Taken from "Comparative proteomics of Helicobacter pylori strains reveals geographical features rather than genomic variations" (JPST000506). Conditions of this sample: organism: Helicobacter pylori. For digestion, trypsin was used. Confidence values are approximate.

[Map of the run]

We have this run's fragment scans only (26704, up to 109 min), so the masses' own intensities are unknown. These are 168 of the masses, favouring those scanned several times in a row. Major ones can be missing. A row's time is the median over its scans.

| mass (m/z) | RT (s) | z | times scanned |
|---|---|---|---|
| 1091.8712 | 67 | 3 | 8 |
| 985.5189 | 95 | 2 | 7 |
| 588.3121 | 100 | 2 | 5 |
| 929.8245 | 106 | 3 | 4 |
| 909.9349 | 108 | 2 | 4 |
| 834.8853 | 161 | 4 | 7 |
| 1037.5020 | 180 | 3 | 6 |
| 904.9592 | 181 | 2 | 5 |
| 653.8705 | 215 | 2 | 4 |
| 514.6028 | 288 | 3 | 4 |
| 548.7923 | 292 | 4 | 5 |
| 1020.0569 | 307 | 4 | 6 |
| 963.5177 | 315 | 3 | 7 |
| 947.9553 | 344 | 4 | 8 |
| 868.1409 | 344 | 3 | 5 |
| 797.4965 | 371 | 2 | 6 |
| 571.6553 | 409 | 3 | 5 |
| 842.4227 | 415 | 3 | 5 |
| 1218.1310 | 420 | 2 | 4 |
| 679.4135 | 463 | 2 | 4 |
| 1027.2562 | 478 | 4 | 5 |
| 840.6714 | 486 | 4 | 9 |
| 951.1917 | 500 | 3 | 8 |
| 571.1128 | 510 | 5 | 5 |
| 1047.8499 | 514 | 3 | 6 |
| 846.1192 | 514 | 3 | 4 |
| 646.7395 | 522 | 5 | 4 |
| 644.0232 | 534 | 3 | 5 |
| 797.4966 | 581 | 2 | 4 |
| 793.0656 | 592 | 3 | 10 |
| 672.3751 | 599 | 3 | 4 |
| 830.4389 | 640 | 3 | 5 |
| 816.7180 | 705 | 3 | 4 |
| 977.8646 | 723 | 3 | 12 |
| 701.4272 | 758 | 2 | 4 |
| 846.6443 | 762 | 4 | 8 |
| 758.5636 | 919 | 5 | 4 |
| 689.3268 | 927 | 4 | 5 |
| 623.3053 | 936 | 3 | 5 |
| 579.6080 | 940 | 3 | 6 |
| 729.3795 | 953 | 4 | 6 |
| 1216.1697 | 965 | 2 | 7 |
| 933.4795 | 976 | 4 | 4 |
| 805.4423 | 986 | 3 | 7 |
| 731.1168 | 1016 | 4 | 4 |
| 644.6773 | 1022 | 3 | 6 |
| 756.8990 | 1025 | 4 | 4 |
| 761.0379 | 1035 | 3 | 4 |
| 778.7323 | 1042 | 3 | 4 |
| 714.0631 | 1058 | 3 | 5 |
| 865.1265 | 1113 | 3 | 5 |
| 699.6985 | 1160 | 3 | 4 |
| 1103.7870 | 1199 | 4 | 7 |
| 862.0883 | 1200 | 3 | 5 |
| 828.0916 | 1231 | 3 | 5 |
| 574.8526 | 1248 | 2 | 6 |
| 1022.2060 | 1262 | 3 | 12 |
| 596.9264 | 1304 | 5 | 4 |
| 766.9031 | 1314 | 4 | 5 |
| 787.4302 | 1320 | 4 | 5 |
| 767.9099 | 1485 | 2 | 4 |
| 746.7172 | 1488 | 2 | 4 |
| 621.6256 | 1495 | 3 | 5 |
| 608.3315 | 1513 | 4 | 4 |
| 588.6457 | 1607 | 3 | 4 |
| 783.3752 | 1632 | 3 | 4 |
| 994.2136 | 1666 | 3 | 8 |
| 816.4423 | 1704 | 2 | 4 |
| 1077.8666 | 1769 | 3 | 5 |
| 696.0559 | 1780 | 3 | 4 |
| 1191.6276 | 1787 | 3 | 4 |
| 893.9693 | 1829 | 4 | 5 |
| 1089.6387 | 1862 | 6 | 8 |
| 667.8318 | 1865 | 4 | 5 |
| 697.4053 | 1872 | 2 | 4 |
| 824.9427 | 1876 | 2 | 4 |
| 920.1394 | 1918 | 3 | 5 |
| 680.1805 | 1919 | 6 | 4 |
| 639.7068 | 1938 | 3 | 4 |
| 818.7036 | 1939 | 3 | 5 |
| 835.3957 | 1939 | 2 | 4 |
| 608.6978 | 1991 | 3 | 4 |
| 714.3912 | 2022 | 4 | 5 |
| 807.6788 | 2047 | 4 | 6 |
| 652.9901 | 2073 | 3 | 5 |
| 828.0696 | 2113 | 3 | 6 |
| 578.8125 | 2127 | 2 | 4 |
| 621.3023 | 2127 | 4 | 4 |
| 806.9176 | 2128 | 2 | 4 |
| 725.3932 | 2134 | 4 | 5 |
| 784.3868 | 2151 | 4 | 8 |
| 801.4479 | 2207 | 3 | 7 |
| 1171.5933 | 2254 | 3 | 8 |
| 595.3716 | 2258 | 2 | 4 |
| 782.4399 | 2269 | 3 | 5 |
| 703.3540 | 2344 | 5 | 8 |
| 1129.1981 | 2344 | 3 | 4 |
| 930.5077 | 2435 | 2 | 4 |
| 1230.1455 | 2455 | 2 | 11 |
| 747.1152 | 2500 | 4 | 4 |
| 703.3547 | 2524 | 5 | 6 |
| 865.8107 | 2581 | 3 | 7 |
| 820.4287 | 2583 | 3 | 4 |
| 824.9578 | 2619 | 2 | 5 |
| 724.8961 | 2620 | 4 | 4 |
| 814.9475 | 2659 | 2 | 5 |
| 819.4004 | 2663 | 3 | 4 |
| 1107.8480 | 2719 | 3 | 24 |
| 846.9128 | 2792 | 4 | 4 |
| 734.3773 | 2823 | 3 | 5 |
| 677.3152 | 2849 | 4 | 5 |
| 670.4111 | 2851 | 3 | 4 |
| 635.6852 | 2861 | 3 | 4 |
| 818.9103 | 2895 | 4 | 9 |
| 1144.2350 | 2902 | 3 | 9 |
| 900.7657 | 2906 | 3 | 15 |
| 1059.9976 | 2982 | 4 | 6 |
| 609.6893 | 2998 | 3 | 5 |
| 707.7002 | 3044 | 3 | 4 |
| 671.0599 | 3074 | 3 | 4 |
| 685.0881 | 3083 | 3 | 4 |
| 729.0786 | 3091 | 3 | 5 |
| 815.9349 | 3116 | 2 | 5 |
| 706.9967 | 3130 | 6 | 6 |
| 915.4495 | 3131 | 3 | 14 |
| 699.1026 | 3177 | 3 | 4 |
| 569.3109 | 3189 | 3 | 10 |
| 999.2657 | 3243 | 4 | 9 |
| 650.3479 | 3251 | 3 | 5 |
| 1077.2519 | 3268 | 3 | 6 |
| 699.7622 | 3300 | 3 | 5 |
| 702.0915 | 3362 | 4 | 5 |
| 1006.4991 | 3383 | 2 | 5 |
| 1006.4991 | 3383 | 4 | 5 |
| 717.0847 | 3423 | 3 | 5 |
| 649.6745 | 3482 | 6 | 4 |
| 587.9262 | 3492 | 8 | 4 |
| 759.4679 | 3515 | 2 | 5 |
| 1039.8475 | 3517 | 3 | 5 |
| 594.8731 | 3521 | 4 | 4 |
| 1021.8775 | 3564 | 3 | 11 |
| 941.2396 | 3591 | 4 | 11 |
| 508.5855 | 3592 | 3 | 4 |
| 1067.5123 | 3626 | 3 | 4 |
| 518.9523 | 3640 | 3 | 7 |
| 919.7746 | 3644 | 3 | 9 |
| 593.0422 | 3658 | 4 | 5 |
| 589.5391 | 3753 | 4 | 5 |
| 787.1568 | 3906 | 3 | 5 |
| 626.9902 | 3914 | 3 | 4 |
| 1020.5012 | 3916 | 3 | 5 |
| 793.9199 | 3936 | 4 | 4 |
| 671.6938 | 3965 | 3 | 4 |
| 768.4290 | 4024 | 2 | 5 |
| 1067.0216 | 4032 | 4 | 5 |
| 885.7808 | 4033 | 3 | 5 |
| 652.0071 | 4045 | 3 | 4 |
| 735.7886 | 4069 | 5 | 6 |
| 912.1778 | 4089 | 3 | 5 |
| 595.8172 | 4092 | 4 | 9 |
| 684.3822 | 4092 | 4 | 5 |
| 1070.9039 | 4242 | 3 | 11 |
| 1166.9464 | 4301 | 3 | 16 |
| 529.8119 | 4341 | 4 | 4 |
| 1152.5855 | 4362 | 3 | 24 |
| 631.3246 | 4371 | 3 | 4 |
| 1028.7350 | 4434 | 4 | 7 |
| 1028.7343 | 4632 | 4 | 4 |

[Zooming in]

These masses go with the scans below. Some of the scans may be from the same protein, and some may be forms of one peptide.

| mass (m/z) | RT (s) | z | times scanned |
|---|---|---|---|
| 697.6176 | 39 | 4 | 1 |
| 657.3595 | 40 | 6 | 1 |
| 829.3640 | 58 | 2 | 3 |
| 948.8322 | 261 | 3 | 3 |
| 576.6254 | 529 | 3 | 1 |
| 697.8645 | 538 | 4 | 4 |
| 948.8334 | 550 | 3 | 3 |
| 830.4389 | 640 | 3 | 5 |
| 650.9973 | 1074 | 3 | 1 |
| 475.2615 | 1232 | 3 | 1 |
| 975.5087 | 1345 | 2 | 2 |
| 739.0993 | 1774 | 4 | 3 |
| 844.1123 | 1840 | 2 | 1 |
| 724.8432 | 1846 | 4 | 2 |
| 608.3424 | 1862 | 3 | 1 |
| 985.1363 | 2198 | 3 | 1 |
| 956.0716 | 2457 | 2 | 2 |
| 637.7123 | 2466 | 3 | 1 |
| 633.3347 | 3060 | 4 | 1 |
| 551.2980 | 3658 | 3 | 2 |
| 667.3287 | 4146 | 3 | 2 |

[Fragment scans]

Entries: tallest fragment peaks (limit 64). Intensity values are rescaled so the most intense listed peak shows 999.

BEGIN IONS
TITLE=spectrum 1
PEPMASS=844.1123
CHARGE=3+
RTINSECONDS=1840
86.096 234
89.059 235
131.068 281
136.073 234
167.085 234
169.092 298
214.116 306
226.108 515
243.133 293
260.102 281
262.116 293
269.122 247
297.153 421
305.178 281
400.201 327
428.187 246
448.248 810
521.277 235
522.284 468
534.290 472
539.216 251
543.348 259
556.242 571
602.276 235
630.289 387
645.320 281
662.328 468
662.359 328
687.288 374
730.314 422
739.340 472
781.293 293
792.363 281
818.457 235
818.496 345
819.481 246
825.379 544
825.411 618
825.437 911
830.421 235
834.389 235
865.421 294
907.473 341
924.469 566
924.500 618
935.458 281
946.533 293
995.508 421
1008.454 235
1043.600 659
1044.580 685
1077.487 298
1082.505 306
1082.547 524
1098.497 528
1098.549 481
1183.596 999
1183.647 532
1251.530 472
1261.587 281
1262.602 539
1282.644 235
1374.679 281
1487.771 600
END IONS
Peak labels: y4 (448.25), y8 (818.50), y9 +Q (946.53), y10 +P (1043.60), b4 (602.28), b5 +H (739.34), b9 (1261.59), b10 +L (1374.68), b11 +I (1487.77), b20-18^2 (1183.60), imm L/I (86.10), imm Y (136.07)
ID: [Carbamidomethyl]-NWMIHPYVYLIPQVGTLPGFK (prob. 30%)
Source protein: Outer membrane beta-barrel protein HofC (hofC, A0A0T6M6C4), if the peptide is right

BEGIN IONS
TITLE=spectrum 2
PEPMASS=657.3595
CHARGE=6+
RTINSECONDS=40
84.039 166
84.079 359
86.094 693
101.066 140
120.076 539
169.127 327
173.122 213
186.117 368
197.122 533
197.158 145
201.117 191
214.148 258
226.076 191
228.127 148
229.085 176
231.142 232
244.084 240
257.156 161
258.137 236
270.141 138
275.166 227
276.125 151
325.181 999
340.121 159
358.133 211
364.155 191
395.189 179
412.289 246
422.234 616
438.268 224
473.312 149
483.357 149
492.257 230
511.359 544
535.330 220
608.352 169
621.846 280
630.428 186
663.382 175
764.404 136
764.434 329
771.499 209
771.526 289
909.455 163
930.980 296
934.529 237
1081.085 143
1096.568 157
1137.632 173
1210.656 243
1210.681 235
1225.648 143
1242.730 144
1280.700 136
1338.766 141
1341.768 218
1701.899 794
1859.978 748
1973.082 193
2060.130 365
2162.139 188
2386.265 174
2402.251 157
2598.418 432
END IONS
Peak labels: y3 +FQK (422.23), y4 +I (535.33), y5 +Q (663.38), y6 +T (764.43), y8 +GL (934.53), y10 +FE (1210.66), y11 +K (1338.77), y14 +PEH (1701.90), y16 +SA (1859.98), y17 +I (1973.08), y18 +S (2060.13), y19^2 +T (1081.09), y20^2 +L (1137.63), y21 +Q (2402.25), y23 +PV (2598.42), b3 +[Carbamidomethyl]-KLI (412.29), b4 +V (511.36), b6 +FL (771.53), b10^2 (621.85), b11 +V (1341.77), b10-17 (1225.65), int. LIVF (473.31), int. PEHK (492.26), imm L/I (86.09)
ID: [Carbamidomethyl]-KLIVFLNENNVPVQLTSISAPEHKFEGLTQIFQK (prob. 45%); else K[Carbamidomethyl]LIVFLNENNVPVQLTSISAPEHKFEGLTQIFQK (prob. 20%)
Source protein: Ferritin (BB432_03025, A0A0J8H1R0), if the peptide is right

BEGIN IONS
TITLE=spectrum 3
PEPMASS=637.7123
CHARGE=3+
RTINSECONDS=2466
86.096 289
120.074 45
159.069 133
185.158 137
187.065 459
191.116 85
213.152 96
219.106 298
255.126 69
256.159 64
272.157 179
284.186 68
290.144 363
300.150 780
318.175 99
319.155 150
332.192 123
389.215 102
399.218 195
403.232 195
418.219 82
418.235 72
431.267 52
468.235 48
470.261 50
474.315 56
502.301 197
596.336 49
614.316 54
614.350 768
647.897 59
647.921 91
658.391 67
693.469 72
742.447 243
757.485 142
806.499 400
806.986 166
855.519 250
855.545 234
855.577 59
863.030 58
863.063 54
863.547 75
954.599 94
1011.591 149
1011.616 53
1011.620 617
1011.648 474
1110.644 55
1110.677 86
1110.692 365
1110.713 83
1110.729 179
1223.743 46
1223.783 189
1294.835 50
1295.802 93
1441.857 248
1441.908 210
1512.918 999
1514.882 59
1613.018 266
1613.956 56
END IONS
Peak labels: y3 +GDK (319.16), y4 +V (418.24), y6 +PV (614.35), y7 +K (742.45), y8 +L (855.52), y9 +V (954.60), y10 +G (1011.62), y11 +V (1110.69), y12 +L (1223.78), y13 +A (1294.84), y13^2 (647.90), y14 +F (1441.86), y15 +A (1512.92), y16^2 +V (806.50), y17^2 +L (863.03), b3 +DAL (300.15), b4 +V (399.22), b5 +A (470.26), y6-18 (596.34), a3 (272.16), int. VAFA (389.22), int. AFAL (403.23), int. LVAF (431.27), imm L/I (86.10)
ID: DALVAFALVGVLKPVVGDK (prob. 99%)
Source protein: D-3-phosphoglycerate dehydrogenase (F7218_05910, A0A1Q9G2Z5)

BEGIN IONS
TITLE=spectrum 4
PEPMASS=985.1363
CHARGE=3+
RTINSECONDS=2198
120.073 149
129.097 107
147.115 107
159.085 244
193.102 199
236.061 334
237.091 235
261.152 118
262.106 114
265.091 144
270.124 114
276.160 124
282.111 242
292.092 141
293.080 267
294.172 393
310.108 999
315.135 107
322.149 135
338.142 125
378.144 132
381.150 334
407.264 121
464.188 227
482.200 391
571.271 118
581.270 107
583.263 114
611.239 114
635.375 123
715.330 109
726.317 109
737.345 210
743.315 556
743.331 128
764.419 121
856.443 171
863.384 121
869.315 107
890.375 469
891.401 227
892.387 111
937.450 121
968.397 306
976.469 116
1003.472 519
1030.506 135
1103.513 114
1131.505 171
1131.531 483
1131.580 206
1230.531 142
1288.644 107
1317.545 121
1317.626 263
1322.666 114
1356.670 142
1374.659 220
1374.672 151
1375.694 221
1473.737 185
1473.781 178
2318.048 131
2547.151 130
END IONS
Peak labels: y1 +K (147.12), y3 +LF (407.26), y5 +EV (635.38), y6 +E (764.42), y8 +HE (1030.51), y11 +SEQ (1374.66), y12 +V (1473.74), y21^2 (1322.67), b2 +[Carbamidomethyl]-DH (310.11), b3 +A (381.15), b4 +T (482.20), b5^2 +F (315.14), b6 +N (743.32), b7 +F (890.38), b8 +L (1003.47), b9 +Q (1131.53), b10 +W (1317.63), b20 (2547.15), y9-17^2 (571.27), y11-18 (1356.67), b4-18 (464.19)
ID: [Carbamidomethyl]-DHATFNFLQWYVSEQHEEEVLFK (prob. 45%); else DH[Carbamidomethyl]ATFNFLQWYVSEQHEEEVLFK (prob. 20%); else D[Carbamidomethyl]HATFNFLQWYVSEQHEEEVLFK (prob. 5%)
Source protein: Ferritin (BB432_03025, A0A0J8H1R0), if the peptide is right

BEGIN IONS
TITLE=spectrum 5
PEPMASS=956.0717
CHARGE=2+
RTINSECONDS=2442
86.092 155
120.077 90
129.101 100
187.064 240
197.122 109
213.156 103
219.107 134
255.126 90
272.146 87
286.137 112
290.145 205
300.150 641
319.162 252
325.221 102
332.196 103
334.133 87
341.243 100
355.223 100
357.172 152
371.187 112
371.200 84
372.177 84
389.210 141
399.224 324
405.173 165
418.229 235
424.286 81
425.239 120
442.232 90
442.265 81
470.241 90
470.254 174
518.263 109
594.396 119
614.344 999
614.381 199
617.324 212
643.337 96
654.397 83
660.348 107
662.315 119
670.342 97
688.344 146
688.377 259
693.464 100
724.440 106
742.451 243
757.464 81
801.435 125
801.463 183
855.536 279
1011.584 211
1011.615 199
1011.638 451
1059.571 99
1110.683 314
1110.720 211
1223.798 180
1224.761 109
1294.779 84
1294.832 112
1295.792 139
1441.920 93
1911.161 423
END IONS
The same neutral mass as scan 3, in a different charge state and at about the same time. Recurring here: that scan's y3, y4, y6, y7, y8, y10, y11 and y13.
Peak labels: y3 +GDK (319.16), y4 +V (418.23), y6 +PV (614.34), y7 +K (742.45), y8 +L (855.54), y10 +GV (1011.62), y11 +V (1110.68), y13 +AL (1294.83), b3 +DAL (300.15), b4 +V (399.22), b5 +A (470.25), b6 +F (617.32), b7 +A (688.38), b8 +L (801.46), y1-18 (129.10), y7-18 (724.44), a5 (442.27), int. KPV (325.22), int. FAL (332.20)
ID: DALVAFALVGVLKPVVGDK (prob. 99%)
Source protein: D-3-phosphoglycerate dehydrogenase (F7218_05910, A0A1Q9G2Z5)

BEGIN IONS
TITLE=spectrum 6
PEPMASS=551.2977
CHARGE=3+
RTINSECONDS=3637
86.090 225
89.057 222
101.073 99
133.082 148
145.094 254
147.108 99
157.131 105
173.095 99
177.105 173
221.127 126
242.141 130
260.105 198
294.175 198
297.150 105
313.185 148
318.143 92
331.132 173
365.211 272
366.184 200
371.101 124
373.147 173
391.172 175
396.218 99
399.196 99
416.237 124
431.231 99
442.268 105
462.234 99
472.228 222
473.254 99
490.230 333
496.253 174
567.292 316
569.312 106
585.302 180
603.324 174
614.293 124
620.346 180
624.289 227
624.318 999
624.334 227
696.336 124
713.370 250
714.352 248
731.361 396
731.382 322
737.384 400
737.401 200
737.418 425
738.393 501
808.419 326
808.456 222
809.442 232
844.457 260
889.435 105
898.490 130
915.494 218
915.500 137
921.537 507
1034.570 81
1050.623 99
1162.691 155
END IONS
Peak labels: y4 (496.25), y5 +A (567.29), y6 +G (624.32), y7 +L (737.40), y9 +LA (921.54), b2 +TA (173.10), b4 +SM (391.17), b5 +V (490.23), b6 +L (603.32), b7 +Q (731.38), b8 +L (844.46), b9 +A (915.49), b4-18 (373.15), b5-18 (472.23), b6-18 (585.30), b7-18 (713.37), b7-17 (714.35), a2 (145.09), int. GAM (260.11), int. QLA (313.19), int. SMVL (431.23)
ID: TASMVLQLALGAMAFK (prob. 99%)
Source protein: ADP-glyceromanno-heptose 6-epimerase (rfaD, A0A518YFL0)

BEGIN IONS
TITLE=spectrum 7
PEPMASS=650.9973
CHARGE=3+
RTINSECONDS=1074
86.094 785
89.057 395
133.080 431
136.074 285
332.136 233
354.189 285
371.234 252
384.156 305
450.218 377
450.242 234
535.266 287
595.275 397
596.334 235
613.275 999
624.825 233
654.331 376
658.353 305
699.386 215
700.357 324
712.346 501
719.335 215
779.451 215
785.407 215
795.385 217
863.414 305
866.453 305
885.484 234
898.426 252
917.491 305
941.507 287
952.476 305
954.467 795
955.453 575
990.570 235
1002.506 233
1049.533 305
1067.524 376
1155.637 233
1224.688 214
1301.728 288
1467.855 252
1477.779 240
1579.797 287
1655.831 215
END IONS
Peak labels: y4 (450.22), y5 +Y (613.28), y6 +V (712.35), y9 +GGQ (954.47), y10 +L (1067.52), b8 (785.41), y5-18 (595.28), y10-18 (1049.53), b6-17 (654.33), b9-18 (866.45), imm L/I (86.09), imm Y (136.07)
ID: GWTVNLGGVLGGQVYDSTK (prob. 90%)
Source protein: Outer membrane beta-barrel protein HofC (hofC, A0A0T6M6C4)

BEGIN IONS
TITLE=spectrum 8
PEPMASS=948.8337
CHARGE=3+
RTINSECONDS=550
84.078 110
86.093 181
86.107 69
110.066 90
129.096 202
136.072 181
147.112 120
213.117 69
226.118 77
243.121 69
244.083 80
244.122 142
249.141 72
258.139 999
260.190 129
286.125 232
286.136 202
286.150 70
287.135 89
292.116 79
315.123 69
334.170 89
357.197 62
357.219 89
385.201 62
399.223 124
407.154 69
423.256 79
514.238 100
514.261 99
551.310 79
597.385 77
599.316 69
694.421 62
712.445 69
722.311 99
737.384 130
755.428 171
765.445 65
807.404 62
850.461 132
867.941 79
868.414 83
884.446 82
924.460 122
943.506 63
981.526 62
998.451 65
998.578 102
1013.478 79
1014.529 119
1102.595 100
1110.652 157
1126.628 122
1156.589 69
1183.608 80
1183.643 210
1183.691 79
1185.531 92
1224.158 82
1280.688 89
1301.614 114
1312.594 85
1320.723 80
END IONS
Peak labels: none made
ID: unidentified

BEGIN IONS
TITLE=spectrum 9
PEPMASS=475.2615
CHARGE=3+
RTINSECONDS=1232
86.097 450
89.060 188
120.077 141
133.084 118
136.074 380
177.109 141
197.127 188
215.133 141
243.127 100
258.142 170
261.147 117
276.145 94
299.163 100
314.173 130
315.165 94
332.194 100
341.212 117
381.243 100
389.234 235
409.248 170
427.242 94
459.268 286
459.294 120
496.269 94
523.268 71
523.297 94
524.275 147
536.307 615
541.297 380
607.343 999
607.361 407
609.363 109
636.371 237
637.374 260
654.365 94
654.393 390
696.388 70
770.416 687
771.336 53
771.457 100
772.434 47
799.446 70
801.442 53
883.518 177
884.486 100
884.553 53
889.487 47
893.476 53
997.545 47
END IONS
Peak labels: y3 +LEK (389.23), y4 +F (536.31), y5 +A (607.34), y6 +Y (770.42), y8 +NL (997.55), b3 +ELA (314.17), b5 +LN (541.30), b6 +L (654.39), y2-18 (258.14), b4-18 (409.25), b5-18 (523.30), b5-17 (524.28), b6-18 (636.37), b7-18 (799.45), imm L/I (86.10), imm Y (136.07)
ID: ELALNLYAFLEK (prob. 99%)
Source protein: Tetratricopeptide repeat protein (RGC53_03055, A0AAW8XCG0)

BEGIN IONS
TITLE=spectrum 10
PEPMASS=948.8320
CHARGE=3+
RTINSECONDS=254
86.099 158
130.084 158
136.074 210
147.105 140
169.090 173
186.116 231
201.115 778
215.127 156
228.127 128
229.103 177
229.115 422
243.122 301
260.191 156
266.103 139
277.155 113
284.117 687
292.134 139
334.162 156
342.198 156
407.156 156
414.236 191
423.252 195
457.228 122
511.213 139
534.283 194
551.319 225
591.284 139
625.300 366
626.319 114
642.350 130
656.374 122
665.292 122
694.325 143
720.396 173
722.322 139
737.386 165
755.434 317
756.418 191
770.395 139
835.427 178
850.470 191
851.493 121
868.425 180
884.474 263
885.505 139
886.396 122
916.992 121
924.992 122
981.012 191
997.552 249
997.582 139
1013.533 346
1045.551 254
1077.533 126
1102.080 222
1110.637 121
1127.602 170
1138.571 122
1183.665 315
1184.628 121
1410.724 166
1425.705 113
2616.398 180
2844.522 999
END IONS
Peak labels: y4 (551.32), y6 +AD (737.39), y7 +L (850.47), y8 +Y (1013.53), y17^2 (981.01), y18^2 +E (1045.55), y19^2 +I (1102.08), y22 +LDK[Carbamidomethyl] (2616.40), b2 +DI (229.12), b3 +L (342.20), b4 +D (457.23), b5 +K[Carbamidomethyl] (642.35), b6 +I (755.43), b7 +E (884.47), b8 +L (997.55), b9 +I (1110.64), b12 +GNE (1410.72), y1-17 (130.08), y4-17 (534.28), b20-18^2 (1138.57), int. DQY (407.16), int. LDK[Carbamidomethyl] (414.24), imm L/I (86.10), imm Y (136.07)
ID: DILDK[Carbamidomethyl]IELIGNENHGLYLADQYIK (prob. 80%); else DILD[Carbamidomethyl]KIELIGNENHGLYLADQYIK (prob. 5%)
Source protein: Ferritin (BB432_03025, A0A0J8H1R0)

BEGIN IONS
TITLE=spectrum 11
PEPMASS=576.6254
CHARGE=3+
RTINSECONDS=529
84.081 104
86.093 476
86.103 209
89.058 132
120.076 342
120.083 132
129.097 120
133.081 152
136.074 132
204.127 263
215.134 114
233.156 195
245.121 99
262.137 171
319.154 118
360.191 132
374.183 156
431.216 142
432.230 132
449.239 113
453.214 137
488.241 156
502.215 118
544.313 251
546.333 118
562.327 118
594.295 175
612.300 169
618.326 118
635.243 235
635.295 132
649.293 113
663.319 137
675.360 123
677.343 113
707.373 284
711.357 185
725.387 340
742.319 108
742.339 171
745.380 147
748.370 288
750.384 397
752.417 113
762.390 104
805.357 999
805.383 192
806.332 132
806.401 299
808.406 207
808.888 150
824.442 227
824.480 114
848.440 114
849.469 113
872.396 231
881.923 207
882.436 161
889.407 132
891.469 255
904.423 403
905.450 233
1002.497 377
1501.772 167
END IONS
Peak labels: y2 +DK (262.14), y5 +DEE (635.24), y7 +GL (805.36), y8 +V (904.42), b5 (612.30), b6 +L (725.39), b7 +V (824.44), y4-18 (502.22), b3-18 (360.19), b5-18 (594.30), b6-18 (707.37), int. TLYA (449.24), imm K-17 (84.08), imm Y (136.07)
ID: YTLYALVVGLDEEDK (prob. 90%)
Source protein: Glycosyltransferase family 8 protein (F7218_06430, A0A7K1P199)

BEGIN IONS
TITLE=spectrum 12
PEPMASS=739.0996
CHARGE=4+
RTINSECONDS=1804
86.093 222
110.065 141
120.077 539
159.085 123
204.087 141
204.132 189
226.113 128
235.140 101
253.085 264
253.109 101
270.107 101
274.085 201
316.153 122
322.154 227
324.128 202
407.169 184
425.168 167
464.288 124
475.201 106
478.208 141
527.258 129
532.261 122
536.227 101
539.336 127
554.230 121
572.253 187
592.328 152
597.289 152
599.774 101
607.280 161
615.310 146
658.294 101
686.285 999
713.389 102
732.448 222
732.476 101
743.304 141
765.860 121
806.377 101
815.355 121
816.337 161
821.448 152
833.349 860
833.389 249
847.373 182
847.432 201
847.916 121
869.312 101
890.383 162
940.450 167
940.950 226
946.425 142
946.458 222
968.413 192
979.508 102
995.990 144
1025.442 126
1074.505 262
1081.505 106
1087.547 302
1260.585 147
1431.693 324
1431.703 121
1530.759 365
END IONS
Peak labels: y1 +K[Carbamidomethyl] (204.13), y3 +LF (464.29), y6 +EEV (821.45), y8 +HE (1087.55), y11 +SEQ (1431.69), y12 +V (1530.76), y12^2 (765.86), y14^2 +WY (940.45), b3 +DHA (324.13), b5 +TF (572.25), b6 +N (686.29), b7 +F (833.35), b8 +L (946.46), b9 +Q (1074.51), b10 +W (1260.59), b4-18 (407.17), b4-18^2 (204.09), b5-18 (554.23), b7-18 (815.36), b7-17 (816.34), a6 (658.29), int. VSE (316.15), int. QWY (478.21), y14^2 isotope (940.95)
ID: DHATFNFLQWYVSEQHEEEVLFK[Carbamidomethyl] (prob. 70%)
Source protein: Ferritin (BB432_03025, A0A0J8H1R0), if the peptide is right

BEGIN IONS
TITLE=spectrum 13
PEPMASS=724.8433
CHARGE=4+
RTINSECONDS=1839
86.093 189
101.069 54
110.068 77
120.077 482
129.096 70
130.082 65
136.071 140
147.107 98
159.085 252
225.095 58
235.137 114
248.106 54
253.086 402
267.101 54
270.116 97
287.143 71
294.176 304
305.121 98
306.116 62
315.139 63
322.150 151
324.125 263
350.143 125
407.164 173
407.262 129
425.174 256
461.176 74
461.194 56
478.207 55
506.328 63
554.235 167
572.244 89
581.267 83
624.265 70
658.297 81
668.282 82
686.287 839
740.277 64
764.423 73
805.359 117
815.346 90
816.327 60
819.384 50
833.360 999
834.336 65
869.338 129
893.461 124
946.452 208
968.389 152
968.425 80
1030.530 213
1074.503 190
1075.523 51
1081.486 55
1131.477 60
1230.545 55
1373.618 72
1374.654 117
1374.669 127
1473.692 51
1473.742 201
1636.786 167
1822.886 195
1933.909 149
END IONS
Peak labels: y2 +FK (294.18), y3 +L (407.26), y4 +V (506.33), y6 +EE (764.42), y7 +E (893.46), y8 +H (1030.53), y11 +SEQ (1374.65), y12 +V (1473.74), y13 +Y (1636.79), y14 +W (1822.89), b3 +DHA (324.13), b4 +T (425.17), b5 +F (572.24), b6 +N (686.29), b7 +F (833.36), b8 +L (946.45), b9 +Q (1074.50), b13^2 (805.36), b18^2 (1131.48), y15-17 (1933.91), b3-18 (306.12), b4-18 (407.16), b5-18 (554.24), b6-18 (668.28), b7-18 (815.35), b7-17 (816.33), a2 (225.10), a6 (658.30), int. QWY (478.21)
ID: DHATFNFLQWYVSEQHEEEVLFK (prob. 98%)
Source protein: Ferritin (BB432_03025, A0A0J8H1R0)

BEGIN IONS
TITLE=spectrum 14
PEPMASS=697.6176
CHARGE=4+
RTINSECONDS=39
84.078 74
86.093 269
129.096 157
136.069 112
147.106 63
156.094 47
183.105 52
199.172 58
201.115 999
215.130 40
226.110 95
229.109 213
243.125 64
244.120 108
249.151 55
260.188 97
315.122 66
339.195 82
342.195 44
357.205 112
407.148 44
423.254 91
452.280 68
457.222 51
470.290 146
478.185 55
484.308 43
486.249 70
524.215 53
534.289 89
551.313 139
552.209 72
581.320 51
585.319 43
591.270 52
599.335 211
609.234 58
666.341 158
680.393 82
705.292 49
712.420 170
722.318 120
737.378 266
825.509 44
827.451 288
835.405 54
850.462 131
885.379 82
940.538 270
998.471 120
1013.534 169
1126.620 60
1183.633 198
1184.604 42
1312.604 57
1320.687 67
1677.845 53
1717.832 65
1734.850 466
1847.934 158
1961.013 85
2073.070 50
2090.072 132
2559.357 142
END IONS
Peak labels: y3 +YIK (423.25), y4 +Q (551.31), y5 +D (666.34), y6 +A (737.38), y7 +L (850.46), y8 +Y (1013.53), y9 +L (1126.62), y10 +G (1183.63), y11 +H (1320.69), y14 +NEN (1677.85), y15 +G (1734.85), y16 +I (1847.93), y17 +L (1961.01), y18 +E (2090.07), y22 (2559.36), b4 (457.22), b5 +K (585.32), b7 +IE (827.45), b8 +L (940.54), y4-17 (534.29), y15-17 (1717.83), b6-18 (680.39)
ID: DILDKIELIGNENHGLYLADQYIK (prob. 99%)
Source protein: Ferritin (BB432_03025, A0A0J8H1R0)

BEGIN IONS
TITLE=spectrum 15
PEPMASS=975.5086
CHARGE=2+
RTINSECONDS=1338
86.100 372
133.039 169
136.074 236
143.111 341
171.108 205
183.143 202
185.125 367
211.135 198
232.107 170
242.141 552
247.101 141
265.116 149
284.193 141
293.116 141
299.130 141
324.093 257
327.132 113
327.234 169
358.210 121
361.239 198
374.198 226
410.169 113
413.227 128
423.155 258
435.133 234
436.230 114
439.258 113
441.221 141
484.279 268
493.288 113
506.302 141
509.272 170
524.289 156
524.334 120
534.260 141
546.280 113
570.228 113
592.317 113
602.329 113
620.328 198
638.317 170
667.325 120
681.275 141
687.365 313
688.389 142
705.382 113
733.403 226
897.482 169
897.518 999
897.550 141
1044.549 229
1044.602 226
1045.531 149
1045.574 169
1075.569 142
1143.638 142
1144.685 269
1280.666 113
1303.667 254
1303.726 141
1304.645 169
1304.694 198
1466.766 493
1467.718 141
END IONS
Peak labels: y3 +TIK (361.24), y5 +YY (687.37), y7 +PL (897.52), y8 +F (1044.55), y9 +V (1143.64), y10 +C[Carbamidomethyl] (1303.67), y11 +Y (1466.77), b2 +AL (185.13), b5 +GIE (484.28), y4-18 (506.30), int. LGI (284.19), int. FPL (358.21), int. PLYYT (638.32), imm Y (136.07)
ID: ALGIEYC[Carbamidomethyl]VFPLYYTIK (prob. 90%)
Source protein: Glycosyltransferase family 8 protein (F7218_06430, A0A7K1P199)

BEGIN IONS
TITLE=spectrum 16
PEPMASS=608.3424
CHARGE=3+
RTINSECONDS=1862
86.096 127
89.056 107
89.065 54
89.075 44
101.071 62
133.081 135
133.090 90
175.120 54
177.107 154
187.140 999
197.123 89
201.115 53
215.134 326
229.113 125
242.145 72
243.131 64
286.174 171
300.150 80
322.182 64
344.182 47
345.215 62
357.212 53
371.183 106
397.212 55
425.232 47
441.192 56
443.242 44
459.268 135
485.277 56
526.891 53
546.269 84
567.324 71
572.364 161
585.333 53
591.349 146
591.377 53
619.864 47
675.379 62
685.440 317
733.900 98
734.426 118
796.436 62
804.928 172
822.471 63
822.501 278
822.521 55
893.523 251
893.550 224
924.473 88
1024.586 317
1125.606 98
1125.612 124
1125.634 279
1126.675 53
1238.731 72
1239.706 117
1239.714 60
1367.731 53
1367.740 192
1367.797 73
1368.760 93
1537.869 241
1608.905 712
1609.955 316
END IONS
Peak labels: y1 +R (175.12), y4 +NAV (459.27), y5 +I (572.36), y6 +L (685.44), y7 +H (822.50), y8 +A (893.52), y9 +M (1024.59), y10 +T (1125.61), y11 +L (1238.73), y11^2 (619.86), y12 +E (1367.74), y13^2 +V (733.90), y14 +A (1537.87), y15 +A (1608.91), b3 +TIA (286.17), b4 +A (357.21), b6 +VE (585.33), y12-18^2 (675.38), y15-17^2 (796.44), b6-18 (567.32), int. ELT (344.18), int. TMAH (441.19), imm L/I (86.10)
ID: TIAAVELTMAHLINAVR (prob. 99%)
Source protein: D-3-phosphoglycerate dehydrogenase (F7218_05910, A0A1Q9G2Z5)

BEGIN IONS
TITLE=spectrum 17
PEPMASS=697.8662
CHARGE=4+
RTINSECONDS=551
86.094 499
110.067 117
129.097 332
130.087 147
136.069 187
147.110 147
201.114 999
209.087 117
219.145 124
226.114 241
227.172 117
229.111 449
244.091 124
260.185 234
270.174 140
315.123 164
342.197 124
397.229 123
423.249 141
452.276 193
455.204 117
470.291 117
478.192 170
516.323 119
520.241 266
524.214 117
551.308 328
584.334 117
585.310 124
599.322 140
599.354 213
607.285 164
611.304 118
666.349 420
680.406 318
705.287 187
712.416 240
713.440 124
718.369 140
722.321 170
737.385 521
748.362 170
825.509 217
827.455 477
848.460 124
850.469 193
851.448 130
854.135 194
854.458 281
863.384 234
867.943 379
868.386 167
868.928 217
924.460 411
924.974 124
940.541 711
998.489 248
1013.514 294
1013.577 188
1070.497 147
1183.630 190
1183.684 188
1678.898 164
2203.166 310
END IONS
Peak labels: y1 +K (147.11), y4 +QYI (551.31), y5 +D (666.35), y6 +A (737.39), y7 +L (850.47), y8 +Y (1013.51), y10 +GL (1183.63), y16^2 (924.46), y19 +IEL (2203.17), b3 +DIL (342.20), b7 (827.46), b8 +L (940.54), y1-17 (130.09), b6-18 (680.41), int. ADQY (478.19), int. DQYI (520.24), imm L/I (86.09)
ID: DILDKIELIGNENHGLYLADQYIK selected as M+1 (prob. 80%); else DILDKIELIGNEN[Deamidated]HGLYLADQYIK (prob. 5%)
Source protein: Ferritin (BB432_03025, A0A0J8H1R0)

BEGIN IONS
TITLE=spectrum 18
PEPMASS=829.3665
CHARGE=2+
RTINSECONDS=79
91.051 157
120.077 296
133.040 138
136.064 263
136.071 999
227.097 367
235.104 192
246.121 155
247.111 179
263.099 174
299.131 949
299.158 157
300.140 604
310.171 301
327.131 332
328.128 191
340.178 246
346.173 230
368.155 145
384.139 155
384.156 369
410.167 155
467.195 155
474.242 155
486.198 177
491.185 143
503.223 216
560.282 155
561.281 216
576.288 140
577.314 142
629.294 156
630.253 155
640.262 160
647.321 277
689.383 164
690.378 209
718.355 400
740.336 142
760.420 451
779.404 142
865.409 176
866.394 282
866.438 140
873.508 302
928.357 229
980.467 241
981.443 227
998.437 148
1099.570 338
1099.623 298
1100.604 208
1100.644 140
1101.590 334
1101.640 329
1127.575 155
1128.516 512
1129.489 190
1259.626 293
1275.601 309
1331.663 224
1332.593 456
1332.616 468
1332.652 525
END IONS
Peak labels: y2 +YK (310.17), y4 +SY (560.28), y6 +AS (718.36), y7 +F (865.41), b2 +YY (327.13), b3 +G (384.16), y5-18 (629.29)
ID: YYGFFDFASSYYK (prob. 90%)
Source protein: Uncharacterized protein (BIZ48_00040, A0A086RS75)

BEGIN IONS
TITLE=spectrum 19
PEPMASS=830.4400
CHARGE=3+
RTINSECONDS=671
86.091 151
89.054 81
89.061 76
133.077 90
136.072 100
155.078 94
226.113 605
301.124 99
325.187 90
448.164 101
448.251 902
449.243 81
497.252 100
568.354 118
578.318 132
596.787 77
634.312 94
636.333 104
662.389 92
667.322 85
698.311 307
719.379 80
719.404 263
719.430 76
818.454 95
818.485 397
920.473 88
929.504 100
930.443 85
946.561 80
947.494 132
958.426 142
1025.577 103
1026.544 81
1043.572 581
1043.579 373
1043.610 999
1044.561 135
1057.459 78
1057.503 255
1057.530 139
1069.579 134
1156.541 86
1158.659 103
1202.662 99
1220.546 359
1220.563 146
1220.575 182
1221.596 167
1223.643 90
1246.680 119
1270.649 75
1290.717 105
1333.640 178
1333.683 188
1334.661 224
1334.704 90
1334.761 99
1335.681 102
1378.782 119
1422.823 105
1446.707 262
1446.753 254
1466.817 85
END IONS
Peak labels: y4 (448.25), y6 +TL (662.39), y7 +G (719.40), y8 +V (818.49), y10 +PQ (1043.58), b2 +NW (301.12), b3 +M[Oxidation] (448.16), b5 +IH (698.31), b7 +PY (958.43), b8 +V (1057.50), b9 +Y (1220.56), b10 +L (1333.64), b10^2 (667.32), b11 +I (1446.71), y9-17 (929.50), y10-18 (1025.58), y10-17 (1026.54), b4-64 (497.25), b5-64 (634.31), int. PQV (325.19)
ID: NWM[Oxidation]IHPYVYLIPQVGTLPGFK (prob. 99%)
Source protein: Outer membrane beta-barrel protein HofC (hofC, A0A0T6M6C4)

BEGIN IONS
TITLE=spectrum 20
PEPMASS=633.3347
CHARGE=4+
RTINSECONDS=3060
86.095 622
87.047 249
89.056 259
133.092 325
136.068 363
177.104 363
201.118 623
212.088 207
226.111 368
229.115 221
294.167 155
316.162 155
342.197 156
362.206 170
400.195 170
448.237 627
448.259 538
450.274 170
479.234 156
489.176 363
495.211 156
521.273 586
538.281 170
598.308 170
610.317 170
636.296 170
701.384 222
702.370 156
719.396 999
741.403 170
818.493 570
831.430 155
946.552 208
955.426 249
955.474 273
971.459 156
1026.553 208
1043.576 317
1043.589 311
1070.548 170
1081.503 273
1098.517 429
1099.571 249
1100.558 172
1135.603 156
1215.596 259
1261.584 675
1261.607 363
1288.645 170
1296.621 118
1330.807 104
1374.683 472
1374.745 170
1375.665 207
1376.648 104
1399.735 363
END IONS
Peak labels: y4 (448.26), y7 +GTL (719.40), y8 +V (818.49), y9 +Q (946.55), y10 +P (1043.59), b8 (1098.52), b9 +Y (1261.58), b10 +L (1374.68), y7-18 (701.38), y7-17 (702.37), y10-17 (1026.55), b8-17 (1081.50), imm L/I (86.10)
ID: NWMIH[Carbamidomethyl]PYVYLIPQVGTLPGFK (prob. 15%); else [Carbamidomethyl]-NWMIHPYVYLIPQVGTLPGFK (prob. 10%); else NWM[Carbamidomethyl]IHPYVYLIPQVGTLPGFK (prob. 5%)
Source protein: Outer membrane beta-barrel protein HofC (hofC, A0A0T6M6C4), if the peptide is right

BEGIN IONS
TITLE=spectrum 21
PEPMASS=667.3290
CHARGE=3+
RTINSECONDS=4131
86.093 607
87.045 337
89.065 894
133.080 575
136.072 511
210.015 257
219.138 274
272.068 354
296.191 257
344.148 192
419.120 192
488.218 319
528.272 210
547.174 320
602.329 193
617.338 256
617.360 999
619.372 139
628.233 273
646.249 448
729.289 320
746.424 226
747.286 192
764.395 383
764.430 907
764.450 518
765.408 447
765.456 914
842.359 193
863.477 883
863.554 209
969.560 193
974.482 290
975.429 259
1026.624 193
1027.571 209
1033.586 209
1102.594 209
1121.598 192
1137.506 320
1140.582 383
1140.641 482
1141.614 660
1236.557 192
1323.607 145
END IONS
Peak labels: y5 (617.36), y6 +F (764.43), b3 +EC[Carbamidomethyl]E (419.12), b4 +Q (547.17), b5 +V (646.25), b6 +T (747.29), b10 (1137.51), b11 +V (1236.56), y6-18 (746.42), b2-18 (272.07), b5-18 (628.23), b6-18 (729.29), b7-18 (842.36)
ID: EC[Carbamidomethyl]EQVTLGGYVFSLLER (prob. 90%)
Source protein: HlyC/CorC family transporter (EC574_05195, A0A221J920)

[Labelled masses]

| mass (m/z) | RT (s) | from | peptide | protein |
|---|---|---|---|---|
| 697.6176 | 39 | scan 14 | DILDKIELIGNENHGLYLADQYIK | Ferritin (A0A0J8H1R0) |
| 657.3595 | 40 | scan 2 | [Carbamidomethyl]-KLIVFLNENNVPVQLTSISAPEHKFEGLTQIFQK (only a guess) | Ferritin (A0A0J8H1R0), if the peptide is right |
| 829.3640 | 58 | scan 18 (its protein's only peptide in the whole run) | YYGFFDFASSYYK | Uncharacterized protein (A0A086RS75) (rests on one peptide) |
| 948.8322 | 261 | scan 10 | DILDK[Carbamidomethyl]IELIGNENHGLYLADQYIK (site uncertain) | Ferritin (A0A0J8H1R0) |
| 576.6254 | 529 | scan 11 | YTLYALVVGLDEEDK | Glycosyltransferase family 8 protein (A0A7K1P199) |
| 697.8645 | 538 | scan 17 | DILDKIELIGNENHGLYLADQYIK selected as M+1 (uncertain) | Ferritin (A0A0J8H1R0) |
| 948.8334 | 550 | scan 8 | not assigned | - |
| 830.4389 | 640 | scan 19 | NWM[Oxidation]IHPYVYLIPQVGTLPGFK | hofC |
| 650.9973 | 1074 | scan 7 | GWTVNLGGVLGGQVYDSTK | hofC |
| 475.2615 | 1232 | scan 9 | ELALNLYAFLEK | Tetratricopeptide repeat protein (A0AAW8XCG0) |
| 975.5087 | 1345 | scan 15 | ALGIEYC[Carbamidomethyl]VFPLYYTIK | Glycosyltransferase family 8 protein (A0A7K1P199) |
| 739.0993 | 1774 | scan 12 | DHATFNFLQWYVSEQHEEEVLFK[Carbamidomethyl] (uncertain) | Ferritin (A0A0J8H1R0), if the peptide is right |
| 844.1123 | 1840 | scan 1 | [Carbamidomethyl]-NWMIHPYVYLIPQVGTLPGFK (only a guess) | hofC, if the peptide is right |
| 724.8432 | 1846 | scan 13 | DHATFNFLQWYVSEQHEEEVLFK | Ferritin (A0A0J8H1R0) |
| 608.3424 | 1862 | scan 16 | TIAAVELTMAHLINAVR | D-3-phosphoglycerate dehydrogenase (A0A1Q9G2Z5) |
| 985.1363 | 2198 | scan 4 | [Carbamidomethyl]-DHATFNFLQWYVSEQHEEEVLFK (only a guess) | Ferritin (A0A0J8H1R0), if the peptide is right |
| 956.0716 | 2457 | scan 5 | DALVAFALVGVLKPVVGDK | D-3-phosphoglycerate dehydrogenase (A0A1Q9G2Z5) |
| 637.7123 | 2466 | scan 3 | DALVAFALVGVLKPVVGDK | D-3-phosphoglycerate dehydrogenase (A0A1Q9G2Z5) |
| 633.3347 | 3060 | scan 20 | NWMIH[Carbamidomethyl]PYVYLIPQVGTLPGFK (only a guess) | hofC, if the peptide is right |
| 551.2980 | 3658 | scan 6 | TASMVLQLALGAMAFK | rfaD |
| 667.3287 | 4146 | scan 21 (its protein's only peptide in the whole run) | EC[Carbamidomethyl]EQVTLGGYVFSLLER | HlyC/CorC family transporter (A0A221J920) (rests on one peptide) |

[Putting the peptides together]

- Scans 3, 5 and 16: 2 peptides of D-3-phosphoglycerate dehydrogenase (F7218_05910, A0A1Q9G2Z5). These scans cover residues 99-115 and 362-380 of its 524 residues.
- Scans 7 and 19: 2 peptides of Outer membrane beta-barrel protein HofC (hofC, A0A0T6M6C4). These scans cover residues 79-97 and 264-284 of its 528 residues. Scans 1 and 20 may belong here too.
- Scans 10, 13, 14 and 17: 2 peptides of Ferritin (BB432_03025, A0A0J8H1R0). These scans cover residues 113-159 of its 167 residues. Scans 2, 4 and 12 may belong here too.
- Scans 11 and 15: 2 peptides of Glycosyltransferase family 8 protein (F7218_06430, A0A7K1P199). These scans cover residues 50-64 and 209-224 of its 398 residues.